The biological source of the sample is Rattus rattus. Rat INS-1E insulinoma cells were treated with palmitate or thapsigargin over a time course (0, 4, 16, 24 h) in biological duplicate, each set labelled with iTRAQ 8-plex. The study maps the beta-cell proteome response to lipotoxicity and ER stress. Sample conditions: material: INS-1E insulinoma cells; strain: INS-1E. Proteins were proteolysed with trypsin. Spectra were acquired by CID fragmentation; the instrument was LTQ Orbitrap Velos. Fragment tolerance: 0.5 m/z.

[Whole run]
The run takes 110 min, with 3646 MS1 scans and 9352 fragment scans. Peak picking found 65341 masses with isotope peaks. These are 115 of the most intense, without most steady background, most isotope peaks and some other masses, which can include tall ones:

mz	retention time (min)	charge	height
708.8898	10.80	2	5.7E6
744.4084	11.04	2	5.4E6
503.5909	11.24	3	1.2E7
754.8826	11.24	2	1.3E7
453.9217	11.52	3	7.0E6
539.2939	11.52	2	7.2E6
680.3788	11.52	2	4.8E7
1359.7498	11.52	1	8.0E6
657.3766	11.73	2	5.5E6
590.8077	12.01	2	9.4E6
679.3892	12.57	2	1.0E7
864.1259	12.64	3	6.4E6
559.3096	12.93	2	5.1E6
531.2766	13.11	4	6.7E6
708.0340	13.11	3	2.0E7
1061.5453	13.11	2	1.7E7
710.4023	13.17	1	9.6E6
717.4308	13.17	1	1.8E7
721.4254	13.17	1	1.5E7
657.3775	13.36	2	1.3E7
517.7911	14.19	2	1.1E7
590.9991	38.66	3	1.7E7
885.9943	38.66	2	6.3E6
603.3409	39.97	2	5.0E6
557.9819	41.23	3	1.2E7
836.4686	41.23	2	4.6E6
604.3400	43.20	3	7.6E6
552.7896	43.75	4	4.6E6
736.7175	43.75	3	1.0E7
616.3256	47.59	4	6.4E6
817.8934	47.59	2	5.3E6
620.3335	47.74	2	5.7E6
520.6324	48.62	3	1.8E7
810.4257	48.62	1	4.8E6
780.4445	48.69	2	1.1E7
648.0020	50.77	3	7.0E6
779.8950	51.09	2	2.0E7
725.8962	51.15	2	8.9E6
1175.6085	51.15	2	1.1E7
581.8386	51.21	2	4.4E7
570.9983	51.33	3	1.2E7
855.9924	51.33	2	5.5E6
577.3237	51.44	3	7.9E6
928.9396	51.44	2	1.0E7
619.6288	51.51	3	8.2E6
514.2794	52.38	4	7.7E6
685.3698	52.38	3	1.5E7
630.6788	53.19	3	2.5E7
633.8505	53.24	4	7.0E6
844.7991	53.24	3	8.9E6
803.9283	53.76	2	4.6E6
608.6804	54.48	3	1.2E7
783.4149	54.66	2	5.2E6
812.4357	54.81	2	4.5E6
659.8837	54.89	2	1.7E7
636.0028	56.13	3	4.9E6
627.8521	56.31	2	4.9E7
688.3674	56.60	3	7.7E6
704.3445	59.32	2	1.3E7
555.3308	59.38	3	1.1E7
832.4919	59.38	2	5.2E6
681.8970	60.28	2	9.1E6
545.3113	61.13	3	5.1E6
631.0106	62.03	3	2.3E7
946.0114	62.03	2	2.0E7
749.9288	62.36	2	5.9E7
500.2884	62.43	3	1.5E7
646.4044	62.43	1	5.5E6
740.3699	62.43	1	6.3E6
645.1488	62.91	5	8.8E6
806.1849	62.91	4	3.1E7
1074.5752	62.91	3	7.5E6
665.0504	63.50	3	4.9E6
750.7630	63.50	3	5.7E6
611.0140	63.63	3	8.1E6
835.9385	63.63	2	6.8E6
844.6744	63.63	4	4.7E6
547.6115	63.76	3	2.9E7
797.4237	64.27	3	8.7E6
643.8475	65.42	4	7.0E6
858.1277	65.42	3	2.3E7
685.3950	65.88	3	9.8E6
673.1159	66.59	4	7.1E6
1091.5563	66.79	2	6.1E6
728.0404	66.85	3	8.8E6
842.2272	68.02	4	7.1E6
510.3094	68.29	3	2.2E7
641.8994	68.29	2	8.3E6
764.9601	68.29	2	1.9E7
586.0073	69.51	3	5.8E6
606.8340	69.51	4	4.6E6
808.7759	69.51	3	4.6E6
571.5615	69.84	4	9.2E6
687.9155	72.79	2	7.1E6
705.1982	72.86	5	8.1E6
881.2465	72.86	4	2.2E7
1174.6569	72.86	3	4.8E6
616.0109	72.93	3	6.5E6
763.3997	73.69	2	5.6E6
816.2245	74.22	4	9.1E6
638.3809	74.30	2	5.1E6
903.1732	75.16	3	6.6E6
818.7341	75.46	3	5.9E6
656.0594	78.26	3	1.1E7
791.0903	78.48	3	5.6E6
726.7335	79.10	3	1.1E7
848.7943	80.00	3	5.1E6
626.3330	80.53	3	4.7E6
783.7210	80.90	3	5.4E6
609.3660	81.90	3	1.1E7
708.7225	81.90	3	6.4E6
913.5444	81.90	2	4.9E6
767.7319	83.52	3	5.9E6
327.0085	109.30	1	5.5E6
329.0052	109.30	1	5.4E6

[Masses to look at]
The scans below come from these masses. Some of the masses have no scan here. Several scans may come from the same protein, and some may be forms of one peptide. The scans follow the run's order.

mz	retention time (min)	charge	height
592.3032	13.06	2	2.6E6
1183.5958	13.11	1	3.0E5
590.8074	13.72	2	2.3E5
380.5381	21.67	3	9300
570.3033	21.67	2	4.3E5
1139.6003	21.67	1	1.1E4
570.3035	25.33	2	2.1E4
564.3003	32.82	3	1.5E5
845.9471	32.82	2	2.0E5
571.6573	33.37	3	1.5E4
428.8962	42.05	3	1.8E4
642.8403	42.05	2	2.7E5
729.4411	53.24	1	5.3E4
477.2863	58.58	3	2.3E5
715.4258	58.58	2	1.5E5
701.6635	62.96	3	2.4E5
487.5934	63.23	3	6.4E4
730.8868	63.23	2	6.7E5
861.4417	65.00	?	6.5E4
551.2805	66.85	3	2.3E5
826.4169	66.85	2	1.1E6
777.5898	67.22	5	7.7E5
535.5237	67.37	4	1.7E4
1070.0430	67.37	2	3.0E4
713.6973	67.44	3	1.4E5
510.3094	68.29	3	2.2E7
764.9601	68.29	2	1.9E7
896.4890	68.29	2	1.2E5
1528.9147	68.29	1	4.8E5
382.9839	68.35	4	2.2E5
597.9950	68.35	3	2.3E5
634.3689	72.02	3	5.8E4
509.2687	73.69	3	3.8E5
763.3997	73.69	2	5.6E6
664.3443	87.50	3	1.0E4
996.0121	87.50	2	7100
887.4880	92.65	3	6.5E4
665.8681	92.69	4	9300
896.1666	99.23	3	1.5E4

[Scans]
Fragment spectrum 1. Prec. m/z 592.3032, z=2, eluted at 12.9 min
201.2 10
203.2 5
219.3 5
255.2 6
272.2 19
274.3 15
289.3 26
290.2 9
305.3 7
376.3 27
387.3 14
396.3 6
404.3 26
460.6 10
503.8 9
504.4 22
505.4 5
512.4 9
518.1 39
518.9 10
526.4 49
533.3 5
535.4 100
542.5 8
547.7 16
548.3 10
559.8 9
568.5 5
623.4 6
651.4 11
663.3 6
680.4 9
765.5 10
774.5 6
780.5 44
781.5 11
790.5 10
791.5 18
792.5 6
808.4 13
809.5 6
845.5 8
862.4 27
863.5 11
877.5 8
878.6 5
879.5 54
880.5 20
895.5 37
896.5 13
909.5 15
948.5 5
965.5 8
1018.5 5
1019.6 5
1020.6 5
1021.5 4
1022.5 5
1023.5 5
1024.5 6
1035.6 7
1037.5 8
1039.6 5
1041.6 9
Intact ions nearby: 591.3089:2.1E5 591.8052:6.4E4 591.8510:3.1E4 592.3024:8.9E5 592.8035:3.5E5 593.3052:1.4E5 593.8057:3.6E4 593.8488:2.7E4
Matched peaks: [(272.2, "y2-NH3"), (289.3, "y2"), (376.3, "b1"), (387.3, "y3-NH3"), (404.3, "y3"), (504.4, "b2"), (505.4, "b2 13C"), (526.4, "b6++"), (533.3, "y4"), (623.4, "a3"), (651.4, "b3"), (663.3, "y5-NH3"), (680.4, "y5"), (780.5, "b4"), (781.5, "b4 13C"), (790.5, "y6-H2O"), (791.5, "y6-NH3"), (792.5, "y6-NH3 13C"), (808.4, "y6"), (809.5, "y6 13C"), (877.5, "b5-H2O"), (895.5, "b5"), (896.5, "b5 13C")]
Peptide call: (+304.21)-AQFEDRN
Assignment confidence: 0.90
From: Protein dpy-30 homolog (Dpy30, Q8K3E7, Rattus norvegicus)

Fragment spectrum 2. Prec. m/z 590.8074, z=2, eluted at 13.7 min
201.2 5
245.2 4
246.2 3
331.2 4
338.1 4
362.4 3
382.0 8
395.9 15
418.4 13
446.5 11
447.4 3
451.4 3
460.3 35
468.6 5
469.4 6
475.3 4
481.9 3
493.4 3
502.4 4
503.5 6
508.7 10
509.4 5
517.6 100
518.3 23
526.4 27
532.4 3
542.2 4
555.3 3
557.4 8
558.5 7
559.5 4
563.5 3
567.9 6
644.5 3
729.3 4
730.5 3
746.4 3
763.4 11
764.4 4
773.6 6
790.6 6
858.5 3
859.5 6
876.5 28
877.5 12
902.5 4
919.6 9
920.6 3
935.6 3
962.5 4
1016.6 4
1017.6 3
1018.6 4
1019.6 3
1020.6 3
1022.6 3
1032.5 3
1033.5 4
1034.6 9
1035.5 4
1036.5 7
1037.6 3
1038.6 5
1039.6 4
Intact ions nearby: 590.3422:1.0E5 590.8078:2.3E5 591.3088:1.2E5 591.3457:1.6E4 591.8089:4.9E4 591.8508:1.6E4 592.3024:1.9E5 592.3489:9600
Matched peaks: [(245.2, "y2-NH3"), (395.9, "b4++"), (418.4, "b1"), (460.3, "b5++"), (517.6, "b6++"), (557.4, "b2-NH3"), (644.5, "b3-NH3"), (746.4, "y6-NH3"), (763.4, "y6"), (764.4, "y6 13C"), (773.6, "b4-NH3"), (790.6, "b4"), (902.5, "b5-NH3"), (919.6, "b5"), (920.6, "b5 13C"), (1016.6, "b6-NH3"), (1017.6, "b6-NH3 13C"), (1033.5, "b6")]
Peptide call: (+304.21)-LRSEENE
Assignment confidence: 0.40
From: Large ribosomal subunit protein eL32 (Rpl32, P62912, Rattus norvegicus), if the peptide is right

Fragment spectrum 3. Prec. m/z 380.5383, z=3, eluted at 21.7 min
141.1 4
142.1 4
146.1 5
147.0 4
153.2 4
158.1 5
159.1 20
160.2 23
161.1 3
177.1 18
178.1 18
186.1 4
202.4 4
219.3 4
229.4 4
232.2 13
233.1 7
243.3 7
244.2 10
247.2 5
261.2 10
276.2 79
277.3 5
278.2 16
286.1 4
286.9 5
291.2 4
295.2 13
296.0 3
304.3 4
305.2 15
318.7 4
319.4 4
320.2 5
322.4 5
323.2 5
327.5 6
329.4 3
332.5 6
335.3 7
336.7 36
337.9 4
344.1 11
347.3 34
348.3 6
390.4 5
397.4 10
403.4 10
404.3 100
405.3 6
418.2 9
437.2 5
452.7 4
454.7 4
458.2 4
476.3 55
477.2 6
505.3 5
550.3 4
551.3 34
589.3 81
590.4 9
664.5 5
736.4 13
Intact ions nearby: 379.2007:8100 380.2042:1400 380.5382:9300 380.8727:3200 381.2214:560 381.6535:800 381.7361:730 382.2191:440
Matched peaks: [(158.1, "y1-NH3"), (232.2, "y2"), (276.2, "b2++"), (295.2, "y5++"), (347.3, "y3"), (397.4, "b4++"), (404.3, "b1"), (405.3, "b1 13C"), (476.3, "y4"), (477.2, "y4 13C"), (551.3, "b2"), (589.3, "y5"), (590.4, "y5 13C"), (664.5, "b3"), (736.4, "y6")]
Peptide call: (+304.21)-VM(+15.99)LEDGR
Assignment confidence: 0.99
From: a variant or close relative of Polyadenylate-binding protein 1 (Pabpc1, Q9EPH8, Rattus norvegicus)

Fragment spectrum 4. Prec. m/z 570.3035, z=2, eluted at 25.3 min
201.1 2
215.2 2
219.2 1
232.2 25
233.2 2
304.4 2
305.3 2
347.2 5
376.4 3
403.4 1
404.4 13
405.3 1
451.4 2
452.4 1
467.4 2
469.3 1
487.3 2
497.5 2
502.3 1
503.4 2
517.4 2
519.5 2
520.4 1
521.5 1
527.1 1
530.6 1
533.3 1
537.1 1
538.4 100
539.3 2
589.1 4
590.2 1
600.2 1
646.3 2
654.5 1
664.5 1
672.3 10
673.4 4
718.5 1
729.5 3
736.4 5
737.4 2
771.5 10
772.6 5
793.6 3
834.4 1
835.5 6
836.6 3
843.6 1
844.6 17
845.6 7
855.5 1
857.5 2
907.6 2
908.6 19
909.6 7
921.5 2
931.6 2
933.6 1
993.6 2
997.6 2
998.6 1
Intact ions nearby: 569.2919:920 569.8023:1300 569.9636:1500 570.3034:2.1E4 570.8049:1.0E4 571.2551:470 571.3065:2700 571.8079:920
The same neutral mass as scan 3, at another charge, but 4 min later. Shared peaks include that scan's b1, y2, y3 and y6.
Matched peaks: [(232.2, "y2"), (347.2, "y3"), (376.4, "a1"), (404.4, "b1"), (405.3, "b1 13C"), (736.4, "y6"), (737.4, "y6 13C"), (793.6, "b4"), (908.6, "b5"), (909.6, "b5 13C")]
Peptide call: (+304.21)-VM(+15.99)LEDGR
Assignment confidence: 0.98
From: a variant or close relative of Polyadenylate-binding protein 1 (Pabpc1, Q9EPH8, Rattus norvegicus)

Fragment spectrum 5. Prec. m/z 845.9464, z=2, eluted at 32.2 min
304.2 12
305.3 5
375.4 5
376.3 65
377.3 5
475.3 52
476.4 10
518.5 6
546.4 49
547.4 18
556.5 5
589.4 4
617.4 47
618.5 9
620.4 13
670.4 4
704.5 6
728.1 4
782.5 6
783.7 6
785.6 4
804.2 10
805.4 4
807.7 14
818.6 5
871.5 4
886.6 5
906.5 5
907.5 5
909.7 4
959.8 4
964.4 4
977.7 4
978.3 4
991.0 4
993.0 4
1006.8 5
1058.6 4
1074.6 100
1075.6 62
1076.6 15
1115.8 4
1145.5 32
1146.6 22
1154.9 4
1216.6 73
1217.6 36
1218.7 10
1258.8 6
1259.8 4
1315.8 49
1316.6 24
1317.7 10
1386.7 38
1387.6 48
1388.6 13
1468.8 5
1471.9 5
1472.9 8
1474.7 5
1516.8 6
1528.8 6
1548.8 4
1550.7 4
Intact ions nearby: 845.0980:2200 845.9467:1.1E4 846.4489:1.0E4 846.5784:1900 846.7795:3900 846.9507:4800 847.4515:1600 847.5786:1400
Matched peaks: [(304.2, "y2"), (376.3, "b1"), (377.3, "b1 13C"), (475.3, "b2"), (476.4, "b2 13C"), (518.5, "a3"), (546.4, "b3"), (547.4, "b3 13C"), (589.4, "a4"), (617.4, "b4"), (618.5, "b4 13C"), (785.6, "b6"), (886.6, "b7"), (906.5, "y8"), (1058.6, "b9"), (1074.6, "y10"), (1075.6, "y10 13C"), (1145.5, "y11"), (1146.6, "y11 13C"), (1216.6, "y12"), (1217.6, "y12 13C"), (1258.8, "b11"), (1259.8, "b11 13C"), (1315.8, "y13"), (1316.6, "y13 13C"), (1387.6, "b12"), (1388.6, "b12 13C"), (1516.8, "b13")]
Peptide call: (+304.21)-AVAAPATTAAEEER
Assignment confidence: 0.99
From: Large neutral amino acids transporter small subunit 1 (Slc7a5, Q63016, Rattus norvegicus)

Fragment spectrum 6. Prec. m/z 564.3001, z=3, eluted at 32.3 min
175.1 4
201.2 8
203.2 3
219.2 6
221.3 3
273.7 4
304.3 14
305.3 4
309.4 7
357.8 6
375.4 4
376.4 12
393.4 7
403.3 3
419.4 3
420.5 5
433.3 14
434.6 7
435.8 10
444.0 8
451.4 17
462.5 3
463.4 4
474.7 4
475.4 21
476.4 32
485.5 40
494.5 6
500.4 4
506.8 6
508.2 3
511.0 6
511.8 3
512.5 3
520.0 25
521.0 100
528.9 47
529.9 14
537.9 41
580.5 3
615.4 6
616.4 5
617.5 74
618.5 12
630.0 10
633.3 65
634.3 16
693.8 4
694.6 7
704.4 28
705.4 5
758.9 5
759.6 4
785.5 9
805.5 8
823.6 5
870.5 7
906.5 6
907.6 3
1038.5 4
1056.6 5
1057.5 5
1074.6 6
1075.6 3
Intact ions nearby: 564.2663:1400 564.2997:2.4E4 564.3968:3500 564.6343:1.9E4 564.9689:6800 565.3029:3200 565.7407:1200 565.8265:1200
The same neutral mass as scan 5, at another charge and at about the same time. The peaks in common include scan 5's b1, b2, b4, b6, y2, y8 and y10.
Matched peaks: [(175.1, "y1"), (304.3, "y2"), (376.4, "b1"), (403.3, "y7++"), (433.3, "y3"), (444.0, "b7++"), (475.4, "b2"), (485.5, "b8-H2O++"), (494.5, "b8++"), (521.0, "b9-H2O++"), (528.9, "y10-H2O++"), (537.9, "y10++"), (615.4, "y5-H2O"), (617.5, "b4"), (618.5, "b4 13C"), (630.0, "b11++"), (633.3, "y5"), (634.3, "y5 13C"), (694.6, "b12++"), (704.4, "y6"), (705.4, "y6 13C"), (785.5, "b6"), (805.5, "y7"), (906.5, "y8"), (907.6, "y8 13C"), (1056.6, "y10-H2O"), (1074.6, "y10"), (1075.6, "y10 13C")]
Peptide call: (+304.21)-AVAAPATTAAEEER
Assignment confidence: 0.99
From: Large neutral amino acids transporter small subunit 1 (Slc7a5, Q63016, Rattus norvegicus)

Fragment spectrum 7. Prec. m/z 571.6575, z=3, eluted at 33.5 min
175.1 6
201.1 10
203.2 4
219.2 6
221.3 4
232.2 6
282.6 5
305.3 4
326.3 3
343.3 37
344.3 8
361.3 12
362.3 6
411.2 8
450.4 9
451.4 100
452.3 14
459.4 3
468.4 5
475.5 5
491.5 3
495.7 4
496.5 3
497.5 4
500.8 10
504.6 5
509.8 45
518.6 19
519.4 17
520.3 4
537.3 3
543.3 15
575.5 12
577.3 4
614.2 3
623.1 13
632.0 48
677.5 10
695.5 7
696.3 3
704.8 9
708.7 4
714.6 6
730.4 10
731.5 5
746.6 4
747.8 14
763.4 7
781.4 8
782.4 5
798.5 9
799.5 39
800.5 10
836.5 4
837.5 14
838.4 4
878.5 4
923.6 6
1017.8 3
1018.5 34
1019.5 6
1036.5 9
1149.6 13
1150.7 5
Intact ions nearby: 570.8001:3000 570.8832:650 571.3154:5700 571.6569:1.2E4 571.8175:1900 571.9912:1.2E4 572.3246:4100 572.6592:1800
Matched peaks: [(451.4, "y1"), (452.3, "y1 13C"), (459.4, "b7-H2O++"), (468.4, "b7++"), (509.8, "b8-H2O++"), (518.6, "b8++"), (575.5, "b9++"), (577.3, "b3"), (623.1, "b10-H2O++"), (632.0, "b10++"), (677.5, "y3"), (763.4, "b5"), (878.5, "b6"), (1018.5, "b8-H2O"), (1019.5, "b8-H2O 13C"), (1036.5, "b8"), (1149.6, "b9"), (1150.7, "b9 13C")]
Peptide call: (+304.21)-GSQGEDGTLIK(+304.21)
Assignment confidence: 0.99
From: Mitogen activated protein kinase binding protein 1 (Mapkbp1, D3ZSY0, Rattus norvegicus)

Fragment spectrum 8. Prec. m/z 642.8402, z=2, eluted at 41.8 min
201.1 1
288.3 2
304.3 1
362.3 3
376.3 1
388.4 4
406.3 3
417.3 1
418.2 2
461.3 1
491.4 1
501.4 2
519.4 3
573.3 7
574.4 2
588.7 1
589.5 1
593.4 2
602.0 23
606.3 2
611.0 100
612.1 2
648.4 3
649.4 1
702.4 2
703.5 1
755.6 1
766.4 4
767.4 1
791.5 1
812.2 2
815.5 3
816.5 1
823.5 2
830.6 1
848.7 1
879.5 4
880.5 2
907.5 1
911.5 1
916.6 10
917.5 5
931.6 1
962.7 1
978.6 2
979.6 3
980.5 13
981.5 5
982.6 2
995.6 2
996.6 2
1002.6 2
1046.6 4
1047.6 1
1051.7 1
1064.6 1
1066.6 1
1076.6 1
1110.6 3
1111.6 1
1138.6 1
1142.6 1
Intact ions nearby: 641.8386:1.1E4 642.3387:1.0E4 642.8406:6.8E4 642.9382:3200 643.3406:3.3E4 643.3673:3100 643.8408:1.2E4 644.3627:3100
Matched peaks: [(406.3, "b1"), (519.4, "b2"), (648.4, "b3"), (649.4, "b3 13C"), (766.4, "y6"), (767.4, "y6 13C"), (879.5, "y7"), (880.5, "y7 13C"), (978.6, "b6-NH3"), (995.6, "b6"), (996.6, "b6 13C"), (1110.6, "b7"), (1111.6, "b7 13C")]
Peptide call: (+304.21)-TIESLM(+15.99)DR
Assignment confidence: 0.90
From: Small ribosomal subunit protein bS6m (Mrps6, F1M6D0, Rattus norvegicus)

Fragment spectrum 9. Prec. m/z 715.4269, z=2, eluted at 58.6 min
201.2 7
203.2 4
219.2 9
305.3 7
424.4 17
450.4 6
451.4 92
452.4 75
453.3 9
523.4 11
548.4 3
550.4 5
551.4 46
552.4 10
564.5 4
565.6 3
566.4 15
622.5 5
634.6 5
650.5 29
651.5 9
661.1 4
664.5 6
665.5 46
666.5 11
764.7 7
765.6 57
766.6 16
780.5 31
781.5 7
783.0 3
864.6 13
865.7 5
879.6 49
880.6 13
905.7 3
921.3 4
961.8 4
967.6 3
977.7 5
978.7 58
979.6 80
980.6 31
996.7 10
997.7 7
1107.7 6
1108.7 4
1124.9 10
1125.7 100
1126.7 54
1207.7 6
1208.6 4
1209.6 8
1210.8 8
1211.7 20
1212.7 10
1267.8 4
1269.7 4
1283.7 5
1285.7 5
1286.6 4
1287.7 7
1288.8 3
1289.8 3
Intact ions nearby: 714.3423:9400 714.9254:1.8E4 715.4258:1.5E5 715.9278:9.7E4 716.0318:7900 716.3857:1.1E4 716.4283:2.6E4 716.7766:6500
Matched peaks: [(424.4, "a1"), (451.4, "y1"), (523.4, "a2"), (548.4, "y2-H2O"), (551.4, "b2"), (552.4, "b2 13C"), (566.4, "y2"), (622.5, "a3"), (650.5, "b3"), (651.5, "b3 13C"), (665.5, "y3"), (666.5, "y3 13C"), (765.6, "b4"), (766.6, "b4 13C"), (780.5, "y4"), (781.5, "y4 13C"), (864.6, "b5"), (865.7, "b5 13C"), (879.6, "y5"), (880.6, "y5 13C"), (978.7, "y6"), (979.6, "b6"), (980.6, "b6 13C")]
Peptide call: (+304.21)-FVVDVDK(+304.21)
Assignment confidence: 0.99
From: 26S proteasome regulatory subunit 8 (Psmc5, P62198, Rattus norvegicus)

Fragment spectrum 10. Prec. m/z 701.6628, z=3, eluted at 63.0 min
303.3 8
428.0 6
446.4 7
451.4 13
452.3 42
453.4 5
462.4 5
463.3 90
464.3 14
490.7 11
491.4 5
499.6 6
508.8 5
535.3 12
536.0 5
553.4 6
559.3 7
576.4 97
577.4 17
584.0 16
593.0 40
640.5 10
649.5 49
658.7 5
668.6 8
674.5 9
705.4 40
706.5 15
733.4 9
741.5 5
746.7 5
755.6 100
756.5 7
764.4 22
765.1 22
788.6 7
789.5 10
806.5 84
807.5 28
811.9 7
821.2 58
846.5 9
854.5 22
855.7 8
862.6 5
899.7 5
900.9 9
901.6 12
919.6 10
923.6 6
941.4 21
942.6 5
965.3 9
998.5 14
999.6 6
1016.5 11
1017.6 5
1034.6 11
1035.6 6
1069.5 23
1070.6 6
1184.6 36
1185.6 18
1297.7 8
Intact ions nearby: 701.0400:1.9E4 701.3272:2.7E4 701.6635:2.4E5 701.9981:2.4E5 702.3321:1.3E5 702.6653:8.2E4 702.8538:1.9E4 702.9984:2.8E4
Matched peaks: [(303.3, "y2"), (446.4, "y3-NH3"), (452.3, "b1"), (453.4, "b1 13C"), (463.3, "y3"), (464.3, "y3 13C"), (508.8, "y8-H2O++"), (535.3, "b8++"), (559.3, "y4-NH3"), (576.4, "y4"), (577.4, "y4 13C"), (584.0, "b9-H2O++"), (593.0, "b9++"), (640.5, "b10-H2O++"), (649.5, "b10++"), (705.4, "y5"), (706.5, "y5 13C"), (755.6, "b12-H2O++"), (764.4, "b12++"), (789.5, "y6-NH3"), (806.5, "y6"), (807.5, "y6 13C"), (811.9, "b13-H2O++"), (821.2, "b13++"), (854.5, "b5"), (855.7, "b5 13C"), (900.9, "b14++"), (919.6, "y7"), (923.6, "b6-H2O"), (941.4, "b6"), (942.6, "b6 13C"), (965.3, "b15++"), (998.5, "b7"), (999.6, "b7 13C"), (1016.5, "y8-H2O"), (1034.6, "y8"), (1035.6, "y8 13C"), (1069.5, "b8"), (1070.6, "b8 13C"), (1184.6, "b9"), (1185.6, "b9 13C"), (1297.7, "b10")]
Peptide call: (+304.21)-M(+15.99)TN(-17.03)GFSGADLTEIC(+57.02)QR
Assignment confidence: 0.70
From: Transitional endoplasmic reticulum ATPase (Vcp, P46462, Rattus norvegicus), if the peptide is right

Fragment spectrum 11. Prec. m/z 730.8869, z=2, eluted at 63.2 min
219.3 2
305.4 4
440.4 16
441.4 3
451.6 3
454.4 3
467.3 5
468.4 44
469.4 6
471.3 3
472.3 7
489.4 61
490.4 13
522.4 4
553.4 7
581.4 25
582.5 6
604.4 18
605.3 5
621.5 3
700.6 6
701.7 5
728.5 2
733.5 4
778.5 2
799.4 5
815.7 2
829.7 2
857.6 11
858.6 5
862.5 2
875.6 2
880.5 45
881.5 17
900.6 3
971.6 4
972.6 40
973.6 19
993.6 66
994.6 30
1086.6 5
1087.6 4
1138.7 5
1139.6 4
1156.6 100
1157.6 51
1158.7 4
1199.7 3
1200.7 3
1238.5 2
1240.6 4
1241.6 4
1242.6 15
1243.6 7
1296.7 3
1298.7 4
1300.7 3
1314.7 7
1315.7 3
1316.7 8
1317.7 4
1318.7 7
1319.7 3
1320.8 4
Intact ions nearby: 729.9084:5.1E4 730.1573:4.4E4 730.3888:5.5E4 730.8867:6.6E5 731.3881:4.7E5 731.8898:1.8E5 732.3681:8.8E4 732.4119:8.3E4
Matched peaks: [(440.4, "a1"), (468.4, "b1"), (469.4, "b1 13C"), (471.3, "y4-H2O"), (472.3, "y4-NH3"), (489.4, "y4"), (490.4, "y4 13C"), (553.4, "a2"), (581.4, "b2"), (582.5, "b2 13C"), (604.4, "y5"), (605.3, "y5 13C"), (700.6, "a3"), (728.5, "b3"), (733.5, "y6"), (857.6, "b4"), (858.6, "b4 13C"), (862.5, "y7-H2O"), (880.5, "y7"), (881.5, "y7 13C"), (972.6, "b5"), (973.6, "b5 13C"), (993.6, "y8"), (994.6, "y8 13C"), (1086.6, "b6"), (1087.6, "b6 13C"), (1199.7, "b7")]
Peptide call: (+304.21)-YLFEDNLSR
Assignment confidence: 0.99
From: Matrilin 2 (Matn2, F1LXS3, Rattus norvegicus)

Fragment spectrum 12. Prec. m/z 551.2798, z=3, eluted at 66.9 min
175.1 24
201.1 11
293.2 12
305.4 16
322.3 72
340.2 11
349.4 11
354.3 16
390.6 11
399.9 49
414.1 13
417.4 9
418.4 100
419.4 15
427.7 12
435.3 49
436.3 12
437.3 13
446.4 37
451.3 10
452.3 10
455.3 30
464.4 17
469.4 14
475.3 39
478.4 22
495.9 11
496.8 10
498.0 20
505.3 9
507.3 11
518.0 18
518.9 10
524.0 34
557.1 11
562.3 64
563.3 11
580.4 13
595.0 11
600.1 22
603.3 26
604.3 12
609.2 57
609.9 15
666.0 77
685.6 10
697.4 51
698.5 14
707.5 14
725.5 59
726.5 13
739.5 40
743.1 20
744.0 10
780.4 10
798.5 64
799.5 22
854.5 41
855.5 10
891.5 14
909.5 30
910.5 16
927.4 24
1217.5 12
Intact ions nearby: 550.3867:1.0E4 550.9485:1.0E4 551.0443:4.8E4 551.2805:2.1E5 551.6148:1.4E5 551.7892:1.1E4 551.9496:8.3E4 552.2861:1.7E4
Matched peaks: [(175.1, "y1"), (322.3, "y2"), (340.2, "y5-H2O++"), (349.4, "y5++"), (399.9, "y6++"), (418.4, "b1"), (419.4, "b1 13C"), (427.7, "b5++"), (435.3, "y3"), (436.3, "y3 13C"), (464.4, "y7++"), (469.4, "b6-H2O++"), (475.3, "b2"), (478.4, "b6++"), (562.3, "b3"), (563.3, "b3 13C"), (609.2, "b8++"), (666.0, "b9++"), (697.4, "y5"), (698.5, "y5 13C"), (707.5, "b4-H2O"), (725.5, "b4"), (726.5, "b4 13C"), (739.5, "b10++"), (780.4, "y6-H2O"), (798.5, "y6"), (799.5, "y6 13C"), (854.5, "b5"), (855.5, "b5 13C"), (927.4, "y7"), (1217.5, "b8")]
Peptide call: (+304.21)-IGSYETM(+15.99)DLFR
Assignment confidence: 0.99
From: SKI3 subunit of superkiller complex (Skic3, D3ZL50, Rattus norvegicus)

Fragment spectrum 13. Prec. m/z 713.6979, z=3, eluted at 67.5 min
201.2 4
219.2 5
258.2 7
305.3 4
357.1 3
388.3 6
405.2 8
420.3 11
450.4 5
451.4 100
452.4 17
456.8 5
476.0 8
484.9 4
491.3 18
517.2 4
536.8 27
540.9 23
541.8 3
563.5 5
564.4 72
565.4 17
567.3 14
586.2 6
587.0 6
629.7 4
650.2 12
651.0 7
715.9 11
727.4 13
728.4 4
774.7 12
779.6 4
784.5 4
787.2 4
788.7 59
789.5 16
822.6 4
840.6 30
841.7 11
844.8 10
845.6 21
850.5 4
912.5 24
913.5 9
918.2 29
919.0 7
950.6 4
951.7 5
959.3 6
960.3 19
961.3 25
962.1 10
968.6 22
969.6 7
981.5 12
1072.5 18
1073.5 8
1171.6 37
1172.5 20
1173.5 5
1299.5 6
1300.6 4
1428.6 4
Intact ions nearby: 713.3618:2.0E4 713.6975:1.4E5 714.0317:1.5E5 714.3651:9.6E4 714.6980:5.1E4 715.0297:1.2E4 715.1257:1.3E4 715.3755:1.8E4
Matched peaks: [(420.3, "b1"), (451.4, "y1"), (452.4, "y1 13C"), (484.9, "y5++"), (536.8, "b6++"), (564.4, "y2"), (565.4, "y2 13C"), (567.3, "b2"), (650.2, "b8++"), (727.4, "b3"), (728.4, "b3 13C"), (779.6, "b10-H2O++"), (784.5, "b4"), (787.2, "y10++"), (788.7, "b10++"), (822.6, "y4-H2O"), (840.6, "y4"), (841.7, "y4 13C"), (844.8, "b11++"), (912.5, "b5"), (913.5, "b5 13C"), (950.6, "y5-H2O"), (951.7, "y5-NH3"), (968.6, "y5"), (969.6, "y5 13C"), (1072.5, "b6"), (1073.5, "b6 13C"), (1171.6, "b7"), (1172.5, "b7 13C"), (1299.5, "b8"), (1300.6, "b8 13C"), (1428.6, "b9")]
Peptide call: (+304.21)-DFC(+57.02)GQC(+57.02)VQEFLK(+304.21)
Assignment confidence: 0.99
From: DNA-dependent protein kinase catalytic subunit (Prkdc, D3ZTN0, Rattus norvegicus)

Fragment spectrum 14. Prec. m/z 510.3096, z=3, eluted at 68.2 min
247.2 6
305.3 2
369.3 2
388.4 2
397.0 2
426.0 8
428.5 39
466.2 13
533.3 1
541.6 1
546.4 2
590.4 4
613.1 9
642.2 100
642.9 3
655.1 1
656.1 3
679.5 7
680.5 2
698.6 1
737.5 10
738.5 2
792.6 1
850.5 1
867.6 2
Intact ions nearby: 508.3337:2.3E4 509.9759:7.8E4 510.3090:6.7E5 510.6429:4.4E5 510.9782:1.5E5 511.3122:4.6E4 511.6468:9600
Matched peaks: [(247.2, "y2"), (369.3, "b4++"), (426.0, "b5++"), (546.4, "y7-H2O++"), (590.4, "b3"), (642.2, "b6++"), (679.5, "y3"), (680.5, "y3 13C"), (737.5, "b4"), (738.5, "b4 13C"), (792.6, "y4"), (850.5, "b5")]
Peptide call: (+304.21)-DIGFIK(+304.21)LD
Assignment confidence: 0.99
From: Small ribosomal subunit protein uS14 (Rps29, P62275, Rattus norvegicus)

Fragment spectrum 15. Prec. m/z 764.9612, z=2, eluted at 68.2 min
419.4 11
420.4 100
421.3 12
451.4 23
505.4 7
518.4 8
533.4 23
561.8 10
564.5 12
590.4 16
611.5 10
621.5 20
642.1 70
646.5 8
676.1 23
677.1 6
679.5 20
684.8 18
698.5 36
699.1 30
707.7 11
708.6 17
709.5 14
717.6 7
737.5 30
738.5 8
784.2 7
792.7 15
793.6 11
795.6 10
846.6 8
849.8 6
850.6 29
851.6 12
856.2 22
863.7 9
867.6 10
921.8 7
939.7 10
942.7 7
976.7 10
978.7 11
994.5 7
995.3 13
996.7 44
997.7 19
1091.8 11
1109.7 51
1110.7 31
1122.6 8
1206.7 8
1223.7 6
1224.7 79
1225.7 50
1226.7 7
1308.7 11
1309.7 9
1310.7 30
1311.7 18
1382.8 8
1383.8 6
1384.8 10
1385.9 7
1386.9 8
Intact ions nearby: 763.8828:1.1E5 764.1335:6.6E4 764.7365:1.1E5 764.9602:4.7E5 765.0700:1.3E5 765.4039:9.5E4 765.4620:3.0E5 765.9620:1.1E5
Same neutral mass as scan 14, in a different charge state and at about the same time. The peaks in common include scan 14's b3, b4, b5, b6++, y3 and y4.
Matched peaks: [(420.4, "b1"), (421.3, "b1 13C"), (505.4, "a2"), (533.4, "b2"), (590.4, "b3"), (642.1, "b6++"), (679.5, "y3"), (698.5, "b7++"), (737.5, "b4"), (738.5, "b4 13C"), (792.7, "y4"), (850.6, "b5"), (851.6, "b5 13C"), (939.7, "y5"), (978.7, "y6-H2O"), (996.7, "y6"), (997.7, "y6 13C"), (1091.8, "y7-H2O"), (1109.7, "y7"), (1110.7, "y7 13C")]
Peptide call: (+304.21)-DIGFIK(+304.21)LD
Assignment confidence: 0.99
From: Small ribosomal subunit protein uS14 (Rps29, P62275, Rattus norvegicus)

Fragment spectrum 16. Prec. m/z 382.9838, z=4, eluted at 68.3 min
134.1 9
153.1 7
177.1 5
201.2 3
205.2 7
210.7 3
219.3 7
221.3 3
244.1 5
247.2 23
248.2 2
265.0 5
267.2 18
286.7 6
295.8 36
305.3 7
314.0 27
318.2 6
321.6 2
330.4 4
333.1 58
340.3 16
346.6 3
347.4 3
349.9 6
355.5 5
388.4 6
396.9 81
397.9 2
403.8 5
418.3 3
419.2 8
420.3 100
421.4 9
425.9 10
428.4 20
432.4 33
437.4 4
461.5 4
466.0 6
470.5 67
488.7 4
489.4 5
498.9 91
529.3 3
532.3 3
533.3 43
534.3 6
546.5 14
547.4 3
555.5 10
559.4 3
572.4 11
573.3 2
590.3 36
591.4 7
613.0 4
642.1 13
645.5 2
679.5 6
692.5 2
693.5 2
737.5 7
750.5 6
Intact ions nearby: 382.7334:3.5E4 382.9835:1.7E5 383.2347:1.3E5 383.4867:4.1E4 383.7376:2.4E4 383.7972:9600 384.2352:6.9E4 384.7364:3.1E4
Same neutral mass as scan 14, in a different charge state and at about the same time. Recurring here: scan 14's b3, b4, b5++, b6++, y2 and y3.
Matched peaks: [(134.1, "y1"), (247.2, "y2"), (267.2, "b2++"), (295.8, "b3++"), (340.3, "y3++"), (396.9, "y4++"), (420.3, "b1"), (421.4, "b1 13C"), (425.9, "b5++"), (470.5, "y5++"), (498.9, "y6++"), (533.3, "b2"), (534.3, "b2 13C"), (546.5, "y7-H2O++"), (555.5, "y7++"), (572.4, "b3-H2O"), (573.3, "b3-H2O 13C"), (590.3, "b3"), (591.4, "b3 13C"), (642.1, "b6++"), (679.5, "y3"), (737.5, "b4")]
Peptide call: (+304.21)-DIGFIK(+304.21)LD
Assignment confidence: 0.99
From: Small ribosomal subunit protein uS14 (Rps29, P62275, Rattus norvegicus)

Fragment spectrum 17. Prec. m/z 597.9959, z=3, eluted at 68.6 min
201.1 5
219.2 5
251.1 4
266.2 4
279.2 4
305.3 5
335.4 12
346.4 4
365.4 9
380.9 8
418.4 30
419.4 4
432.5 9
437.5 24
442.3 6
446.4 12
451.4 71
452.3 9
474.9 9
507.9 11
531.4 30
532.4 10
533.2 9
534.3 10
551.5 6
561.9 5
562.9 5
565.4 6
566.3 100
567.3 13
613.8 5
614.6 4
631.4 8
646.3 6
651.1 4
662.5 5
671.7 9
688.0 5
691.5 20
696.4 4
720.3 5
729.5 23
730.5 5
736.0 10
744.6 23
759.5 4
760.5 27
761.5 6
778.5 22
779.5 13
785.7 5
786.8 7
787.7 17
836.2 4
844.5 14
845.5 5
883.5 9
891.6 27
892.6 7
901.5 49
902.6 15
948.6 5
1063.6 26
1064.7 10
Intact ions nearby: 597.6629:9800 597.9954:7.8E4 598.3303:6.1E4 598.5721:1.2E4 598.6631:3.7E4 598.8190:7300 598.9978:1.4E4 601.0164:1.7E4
Matched peaks: [(365.4, "y3++"), (418.4, "b1"), (419.4, "b1 13C"), (437.5, "b5-H2O++"), (442.3, "y5-H2O++"), (446.4, "b5++"), (451.4, "y1"), (452.3, "y1 13C"), (474.9, "b6++"), (507.9, "y6++"), (531.4, "b2"), (551.5, "y7++"), (566.3, "y2"), (567.3, "y2 13C"), (631.4, "y8++"), (662.5, "b9-H2O++"), (671.7, "b9++"), (688.0, "y9++"), (691.5, "b3"), (729.5, "y3"), (730.5, "y3 13C"), (760.5, "b4-H2O"), (761.5, "b4-H2O 13C"), (778.5, "b4"), (779.5, "b4 13C"), (844.5, "y4"), (845.5, "y4 13C"), (883.5, "y5-H2O"), (891.6, "b5"), (892.6, "b5 13C"), (901.5, "y5"), (902.6, "y5 13C"), (948.6, "b6"), (1063.6, "b7"), (1064.7, "b7 13C")]
Peptide call: (+304.21)-LLC(+57.02)SIGDYDK(+304.21)
Assignment confidence: 0.99
From: SKI3 subunit of superkiller complex (Skic3, D3ZL50, Rattus norvegicus)

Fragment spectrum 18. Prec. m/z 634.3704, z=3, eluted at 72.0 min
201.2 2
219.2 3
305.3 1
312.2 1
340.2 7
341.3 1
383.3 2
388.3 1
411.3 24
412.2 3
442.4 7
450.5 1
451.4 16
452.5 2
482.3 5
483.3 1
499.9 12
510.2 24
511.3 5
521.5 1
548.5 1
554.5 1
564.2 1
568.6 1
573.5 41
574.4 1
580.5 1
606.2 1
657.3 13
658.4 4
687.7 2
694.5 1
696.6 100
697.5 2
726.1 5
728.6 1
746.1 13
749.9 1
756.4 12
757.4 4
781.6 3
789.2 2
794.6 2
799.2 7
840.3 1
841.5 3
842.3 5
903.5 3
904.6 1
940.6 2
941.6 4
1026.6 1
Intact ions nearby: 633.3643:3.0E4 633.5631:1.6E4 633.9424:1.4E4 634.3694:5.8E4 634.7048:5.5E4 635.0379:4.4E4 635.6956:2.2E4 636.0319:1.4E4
Matched peaks: no assignments
Peptide call: no reliable match

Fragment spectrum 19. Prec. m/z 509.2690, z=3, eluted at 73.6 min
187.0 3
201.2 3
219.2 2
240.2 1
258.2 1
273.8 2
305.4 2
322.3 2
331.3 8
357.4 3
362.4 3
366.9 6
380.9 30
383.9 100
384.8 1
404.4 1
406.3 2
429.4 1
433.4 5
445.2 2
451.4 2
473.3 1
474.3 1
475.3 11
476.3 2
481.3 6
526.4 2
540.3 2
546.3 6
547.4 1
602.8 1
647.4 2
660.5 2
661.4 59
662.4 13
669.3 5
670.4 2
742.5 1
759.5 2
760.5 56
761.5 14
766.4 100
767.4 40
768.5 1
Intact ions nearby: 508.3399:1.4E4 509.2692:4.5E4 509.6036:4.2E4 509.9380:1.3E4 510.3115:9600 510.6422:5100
Matched peaks: [(331.3, "b4++"), (362.4, "b1"), (380.9, "b5++"), (383.9, "y5++"), (433.4, "y6++"), (475.3, "b2"), (476.3, "b2 13C"), (540.3, "y3"), (546.3, "b3"), (547.4, "b3 13C"), (661.4, "b4"), (662.4, "b4 13C"), (669.3, "y4"), (670.4, "y4 13C"), (760.5, "b5"), (761.5, "b5 13C"), (766.4, "y5"), (767.4, "y5 13C")]
Peptide call: (+304.21)-GIADVPEW(+31.99)FR
Assignment confidence: 0.90
From: Acetoacetyl-CoA synthetase (Aacs, Q9JMI1, Rattus norvegicus)

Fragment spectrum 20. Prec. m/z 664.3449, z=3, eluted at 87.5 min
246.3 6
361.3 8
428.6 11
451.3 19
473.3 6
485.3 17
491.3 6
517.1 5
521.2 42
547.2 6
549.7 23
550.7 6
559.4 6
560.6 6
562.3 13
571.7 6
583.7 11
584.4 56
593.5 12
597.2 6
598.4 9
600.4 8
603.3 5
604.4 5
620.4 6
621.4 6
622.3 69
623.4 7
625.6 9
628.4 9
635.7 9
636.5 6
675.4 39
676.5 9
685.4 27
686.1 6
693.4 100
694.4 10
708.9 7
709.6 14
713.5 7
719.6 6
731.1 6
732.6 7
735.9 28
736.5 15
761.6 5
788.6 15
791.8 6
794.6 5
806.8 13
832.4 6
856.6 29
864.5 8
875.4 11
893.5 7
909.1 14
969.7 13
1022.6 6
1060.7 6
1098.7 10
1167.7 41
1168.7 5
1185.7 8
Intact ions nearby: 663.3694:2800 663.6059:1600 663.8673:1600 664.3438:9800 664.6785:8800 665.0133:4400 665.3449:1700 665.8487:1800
Matched peaks: [(246.3, "y2"), (361.3, "y3"), (473.3, "b2-H2O"), (491.3, "b2"), (521.2, "y4"), (549.7, "b7++"), (562.3, "b3"), (584.4, "b8-H2O++"), (593.5, "b8++"), (604.4, "y5-H2O"), (622.3, "y5"), (623.4, "y5 13C"), (675.4, "y6-H2O"), (676.5, "y6-H2O 13C"), (685.4, "b10++"), (693.4, "y6"), (694.4, "y6 13C"), (709.6, "b4"), (735.9, "b11++"), (856.6, "b5"), (864.5, "b13-H2O++"), (893.5, "y8"), (909.1, "b14++"), (969.7, "b6"), (1022.6, "y9"), (1098.7, "b7"), (1167.7, "b8-H2O"), (1168.7, "b8-H2O 13C"), (1185.7, "b8")]
Peptide call: (+304.21)-SVAFFLESIATC(+57.02)DAR
Assignment confidence: 0.99
From: DNA-dependent protein kinase catalytic subunit (Prkdc, D3ZTN0, Rattus norvegicus)

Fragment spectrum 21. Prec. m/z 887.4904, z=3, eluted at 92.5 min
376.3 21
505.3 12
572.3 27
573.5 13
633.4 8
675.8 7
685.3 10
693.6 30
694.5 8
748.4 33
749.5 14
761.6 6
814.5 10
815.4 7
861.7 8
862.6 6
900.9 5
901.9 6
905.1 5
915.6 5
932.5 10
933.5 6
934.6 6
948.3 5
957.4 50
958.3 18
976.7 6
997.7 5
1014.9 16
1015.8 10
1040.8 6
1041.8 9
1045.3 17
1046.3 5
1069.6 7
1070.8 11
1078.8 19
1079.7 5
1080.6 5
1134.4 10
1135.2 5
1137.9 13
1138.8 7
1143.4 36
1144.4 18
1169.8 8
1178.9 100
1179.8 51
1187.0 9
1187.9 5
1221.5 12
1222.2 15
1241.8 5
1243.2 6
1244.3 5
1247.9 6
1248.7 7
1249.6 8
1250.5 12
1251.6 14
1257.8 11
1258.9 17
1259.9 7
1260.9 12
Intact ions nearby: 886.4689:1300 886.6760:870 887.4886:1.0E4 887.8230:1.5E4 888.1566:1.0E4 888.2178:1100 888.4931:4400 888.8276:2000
Matched peaks: [(376.3, "b1"), (505.3, "b2"), (572.3, "y5"), (573.5, "y5 13C"), (633.4, "b3"), (693.6, "y12++"), (748.4, "b4"), (749.5, "b4 13C"), (814.5, "y7"), (815.4, "y7 13C"), (932.5, "b6"), (933.5, "b6 13C"), (957.4, "y17++"), (1014.9, "y18++"), (1045.3, "b16++"), (1069.6, "y19-H2O++"), (1078.8, "y19++"), (1137.9, "b18++"), (1143.4, "y20++"), (1187.0, "b19++"), (1257.8, "y11")]
Peptide call: (+304.21)-AEQDIATLEQSISRLEGQVLR
Assignment confidence: 0.99
From: Leucine-rich repeat flightless-interacting protein 2 (Lrrfip2, Q4V7E8, Rattus norvegicus)

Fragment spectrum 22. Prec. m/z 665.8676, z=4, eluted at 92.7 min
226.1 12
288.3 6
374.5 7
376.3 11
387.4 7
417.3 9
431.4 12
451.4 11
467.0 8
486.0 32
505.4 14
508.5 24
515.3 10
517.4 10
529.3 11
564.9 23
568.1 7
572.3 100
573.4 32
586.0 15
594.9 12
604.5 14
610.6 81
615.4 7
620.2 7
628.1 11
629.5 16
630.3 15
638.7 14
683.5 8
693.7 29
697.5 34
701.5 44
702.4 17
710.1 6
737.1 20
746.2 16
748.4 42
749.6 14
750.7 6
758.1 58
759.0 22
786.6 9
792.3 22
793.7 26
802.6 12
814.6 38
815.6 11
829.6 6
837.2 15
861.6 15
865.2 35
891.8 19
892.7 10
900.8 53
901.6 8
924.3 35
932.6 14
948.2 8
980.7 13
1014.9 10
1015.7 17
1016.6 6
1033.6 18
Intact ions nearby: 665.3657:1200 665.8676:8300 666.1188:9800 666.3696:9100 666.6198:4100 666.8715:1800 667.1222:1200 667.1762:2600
Same neutral mass as scan 21, in a different charge state and at about the same time. The peaks in common include scan 21's b1, b2, b4, b6, y5 and y18++.
Matched peaks: [(288.3, "y2"), (376.3, "b1"), (387.4, "y3"), (467.0, "b6++"), (486.0, "y8++"), (505.4, "b2"), (515.3, "y4"), (529.3, "y9++"), (572.3, "y5"), (573.4, "y5 13C"), (586.0, "y10++"), (615.4, "b3-H2O"), (629.5, "y11++"), (683.5, "y6-H2O"), (693.7, "y12++ or b10-H2O++"), (701.5, "y6"), (737.1, "b11-H2O++"), (746.2, "b11++"), (748.4, "b4"), (749.6, "b4 13C"), (758.1, "y13++"), (793.7, "b12-H2O++"), (802.6, "b12++"), (814.6, "y14++ or y7"), (837.2, "b13-H2O++"), (861.6, "b5"), (865.2, "y15++"), (900.8, "y16++"), (924.3, "b14++"), (932.6, "b6"), (948.2, "y17-H2O++"), (980.7, "b15++"), (1014.9, "y18++"), (1015.7, "b7-H2O"), (1033.6, "b7")]
Peptide call: (+304.21)-AEQDIATLEQSISRLEGQVLR
Assignment confidence: 0.99
From: Leucine-rich repeat flightless-interacting protein 2 (Lrrfip2, Q4V7E8, Rattus norvegicus)

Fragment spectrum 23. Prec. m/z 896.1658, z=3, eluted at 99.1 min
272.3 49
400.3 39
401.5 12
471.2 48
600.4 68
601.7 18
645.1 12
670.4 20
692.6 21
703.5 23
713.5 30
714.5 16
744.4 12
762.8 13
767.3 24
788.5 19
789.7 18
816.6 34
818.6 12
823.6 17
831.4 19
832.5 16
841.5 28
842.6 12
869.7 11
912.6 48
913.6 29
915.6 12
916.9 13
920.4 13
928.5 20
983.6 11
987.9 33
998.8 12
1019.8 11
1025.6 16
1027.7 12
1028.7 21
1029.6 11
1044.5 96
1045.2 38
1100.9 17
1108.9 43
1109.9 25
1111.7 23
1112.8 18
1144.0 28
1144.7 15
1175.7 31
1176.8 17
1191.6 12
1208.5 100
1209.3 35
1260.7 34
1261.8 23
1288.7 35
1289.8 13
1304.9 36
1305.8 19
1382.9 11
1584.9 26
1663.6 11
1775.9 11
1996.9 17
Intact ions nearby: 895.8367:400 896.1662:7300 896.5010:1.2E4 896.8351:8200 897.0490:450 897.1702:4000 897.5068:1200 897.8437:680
Matched peaks: [(272.3, "y2"), (400.3, "y3"), (401.5, "y3 13C"), (471.2, "y4"), (600.4, "y5"), (645.1, "b10++"), (692.6, "b11-H2O++"), (703.5, "b5"), (713.5, "y6"), (714.5, "y6 13C"), (816.6, "b6"), (823.6, "y7-H2O"), (831.4, "b13++"), (841.5, "y7"), (842.6, "y7 13C"), (912.6, "y8"), (983.6, "y17-H2O++"), (987.9, "b16++"), (1025.6, "y9"), (1028.7, "b8"), (1029.6, "b8 13C"), (1044.5, "b17++"), (1108.9, "b18++"), (1175.7, "b9"), (1176.8, "b9 13C"), (1208.5, "b20++"), (1288.7, "b10"), (1289.8, "b10 13C")]
Peptide call: (+304.21)-VGAGNLPDFLP(+15.99)FLLAQIEAQPR
Assignment confidence: 0.40
Alternatives: (+304.21)-VGAGNLP(+15.99)DFLPFLLAQIEAQPR (0.30)
Same sequence; the site is what is uncertain.
From: Cullin-associated NEDD8-dissociated protein 2 (Cand2, Q9R0L4, Rattus norvegicus), if the peptide is right

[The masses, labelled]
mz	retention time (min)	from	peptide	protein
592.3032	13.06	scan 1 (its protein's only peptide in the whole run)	(+304.21)-AQFEDRN	Dpy30 (rests on one peptide)
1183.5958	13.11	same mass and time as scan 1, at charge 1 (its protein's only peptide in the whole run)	(+304.21)-AQFEDRN	Dpy30 (rests on one peptide)
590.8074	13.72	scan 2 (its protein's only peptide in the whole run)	(+304.21)-LRSEENE (only a guess)	Rpl32, if the peptide is right (rests on one peptide)
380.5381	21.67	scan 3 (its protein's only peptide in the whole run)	(+304.21)-VM(+15.99)LEDGR	a variant or close relative of Pabpc1 (rests on one peptide)
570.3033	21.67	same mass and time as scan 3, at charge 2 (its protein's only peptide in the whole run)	(+304.21)-VM(+15.99)LEDGR	a variant or close relative of Pabpc1 (rests on one peptide)
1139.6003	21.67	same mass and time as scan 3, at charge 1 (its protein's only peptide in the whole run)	(+304.21)-VM(+15.99)LEDGR	a variant or close relative of Pabpc1 (rests on one peptide)
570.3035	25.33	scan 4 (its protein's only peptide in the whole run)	(+304.21)-VM(+15.99)LEDGR	a variant or close relative of Pabpc1 (rests on one peptide)
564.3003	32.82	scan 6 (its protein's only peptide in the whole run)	(+304.21)-AVAAPATTAAEEER	Slc7a5 (rests on one peptide)
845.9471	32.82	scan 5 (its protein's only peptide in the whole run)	(+304.21)-AVAAPATTAAEEER	Slc7a5 (rests on one peptide)
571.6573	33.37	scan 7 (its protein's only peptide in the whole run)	(+304.21)-GSQGEDGTLIK(+304.21)	Mapkbp1 (rests on one peptide)
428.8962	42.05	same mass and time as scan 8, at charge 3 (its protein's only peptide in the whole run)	(+304.21)-TIESLM(+15.99)DR	Mrps6 (rests on one peptide)
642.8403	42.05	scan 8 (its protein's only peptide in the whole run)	(+304.21)-TIESLM(+15.99)DR	Mrps6 (rests on one peptide)
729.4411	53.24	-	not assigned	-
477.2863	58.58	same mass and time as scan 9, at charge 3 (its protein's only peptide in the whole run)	(+304.21)-FVVDVDK(+304.21)	Psmc5 (rests on one peptide)
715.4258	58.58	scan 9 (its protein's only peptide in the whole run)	(+304.21)-FVVDVDK(+304.21)	Psmc5 (rests on one peptide)
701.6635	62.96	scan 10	(+304.21)-M(+15.99)TN(-17.03)GFSGADLTEIC(+57.02)QR (uncertain)	Vcp, if the peptide is right
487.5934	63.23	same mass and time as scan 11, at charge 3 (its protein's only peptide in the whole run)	(+304.21)-YLFEDNLSR	Matn2 (rests on one peptide)
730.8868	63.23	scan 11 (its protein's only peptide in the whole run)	(+304.21)-YLFEDNLSR	Matn2 (rests on one peptide)
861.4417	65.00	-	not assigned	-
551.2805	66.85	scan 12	(+304.21)-IGSYETM(+15.99)DLFR	Skic3
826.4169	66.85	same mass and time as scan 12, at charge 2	(+304.21)-IGSYETM(+15.99)DLFR	Skic3
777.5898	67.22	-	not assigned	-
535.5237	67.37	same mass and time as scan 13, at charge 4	(+304.21)-DFC(+57.02)GQC(+57.02)VQEFLK(+304.21)	Prkdc
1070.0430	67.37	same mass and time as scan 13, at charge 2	(+304.21)-DFC(+57.02)GQC(+57.02)VQEFLK(+304.21)	Prkdc
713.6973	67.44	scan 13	(+304.21)-DFC(+57.02)GQC(+57.02)VQEFLK(+304.21)	Prkdc
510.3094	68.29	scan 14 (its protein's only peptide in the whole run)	(+304.21)-DIGFIK(+304.21)LD	Rps29 (rests on one peptide)
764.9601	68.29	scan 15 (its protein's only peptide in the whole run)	(+304.21)-DIGFIK(+304.21)LD	Rps29 (rests on one peptide)
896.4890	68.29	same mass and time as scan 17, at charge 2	(+304.21)-LLC(+57.02)SIGDYDK(+304.21)	Skic3
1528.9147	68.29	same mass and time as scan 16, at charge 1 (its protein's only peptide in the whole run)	(+304.21)-DIGFIK(+304.21)LD	Rps29 (rests on one peptide)
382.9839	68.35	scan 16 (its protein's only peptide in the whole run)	(+304.21)-DIGFIK(+304.21)LD	Rps29 (rests on one peptide)
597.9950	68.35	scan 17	(+304.21)-LLC(+57.02)SIGDYDK(+304.21)	Skic3
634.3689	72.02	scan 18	not assigned	-
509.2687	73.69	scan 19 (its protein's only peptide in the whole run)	(+304.21)-GIADVPEW(+31.99)FR	Aacs (rests on one peptide)
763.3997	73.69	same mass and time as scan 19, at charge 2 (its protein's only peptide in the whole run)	(+304.21)-GIADVPEW(+31.99)FR	Aacs (rests on one peptide)
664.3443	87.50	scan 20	(+304.21)-SVAFFLESIATC(+57.02)DAR	Prkdc
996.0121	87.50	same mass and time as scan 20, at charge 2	(+304.21)-SVAFFLESIATC(+57.02)DAR	Prkdc
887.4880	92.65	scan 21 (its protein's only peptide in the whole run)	(+304.21)-AEQDIATLEQSISRLEGQVLR	Lrrfip2 (rests on one peptide)
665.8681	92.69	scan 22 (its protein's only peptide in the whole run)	(+304.21)-AEQDIATLEQSISRLEGQVLR	Lrrfip2 (rests on one peptide)
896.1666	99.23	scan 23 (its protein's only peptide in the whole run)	(+304.21)-VGAGNLPDFLP(+15.99)FLLAQIEAQPR (only a guess)	Cand2, if the peptide is right (rests on one peptide)

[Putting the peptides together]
- Scans 12 and 17: 2 peptides of SKI3 subunit of superkiller complex (Skic3, D3ZL50, Rattus norvegicus). These scans cover residues 908-918 and 1029-1038 of its 1563 residues.
- Scans 13 and 20: 2 peptides of DNA-dependent protein kinase catalytic subunit (Prkdc, D3ZTN0, Rattus norvegicus). These scans cover residues 1024-1035 and 1292-1306 of its 4126 residues.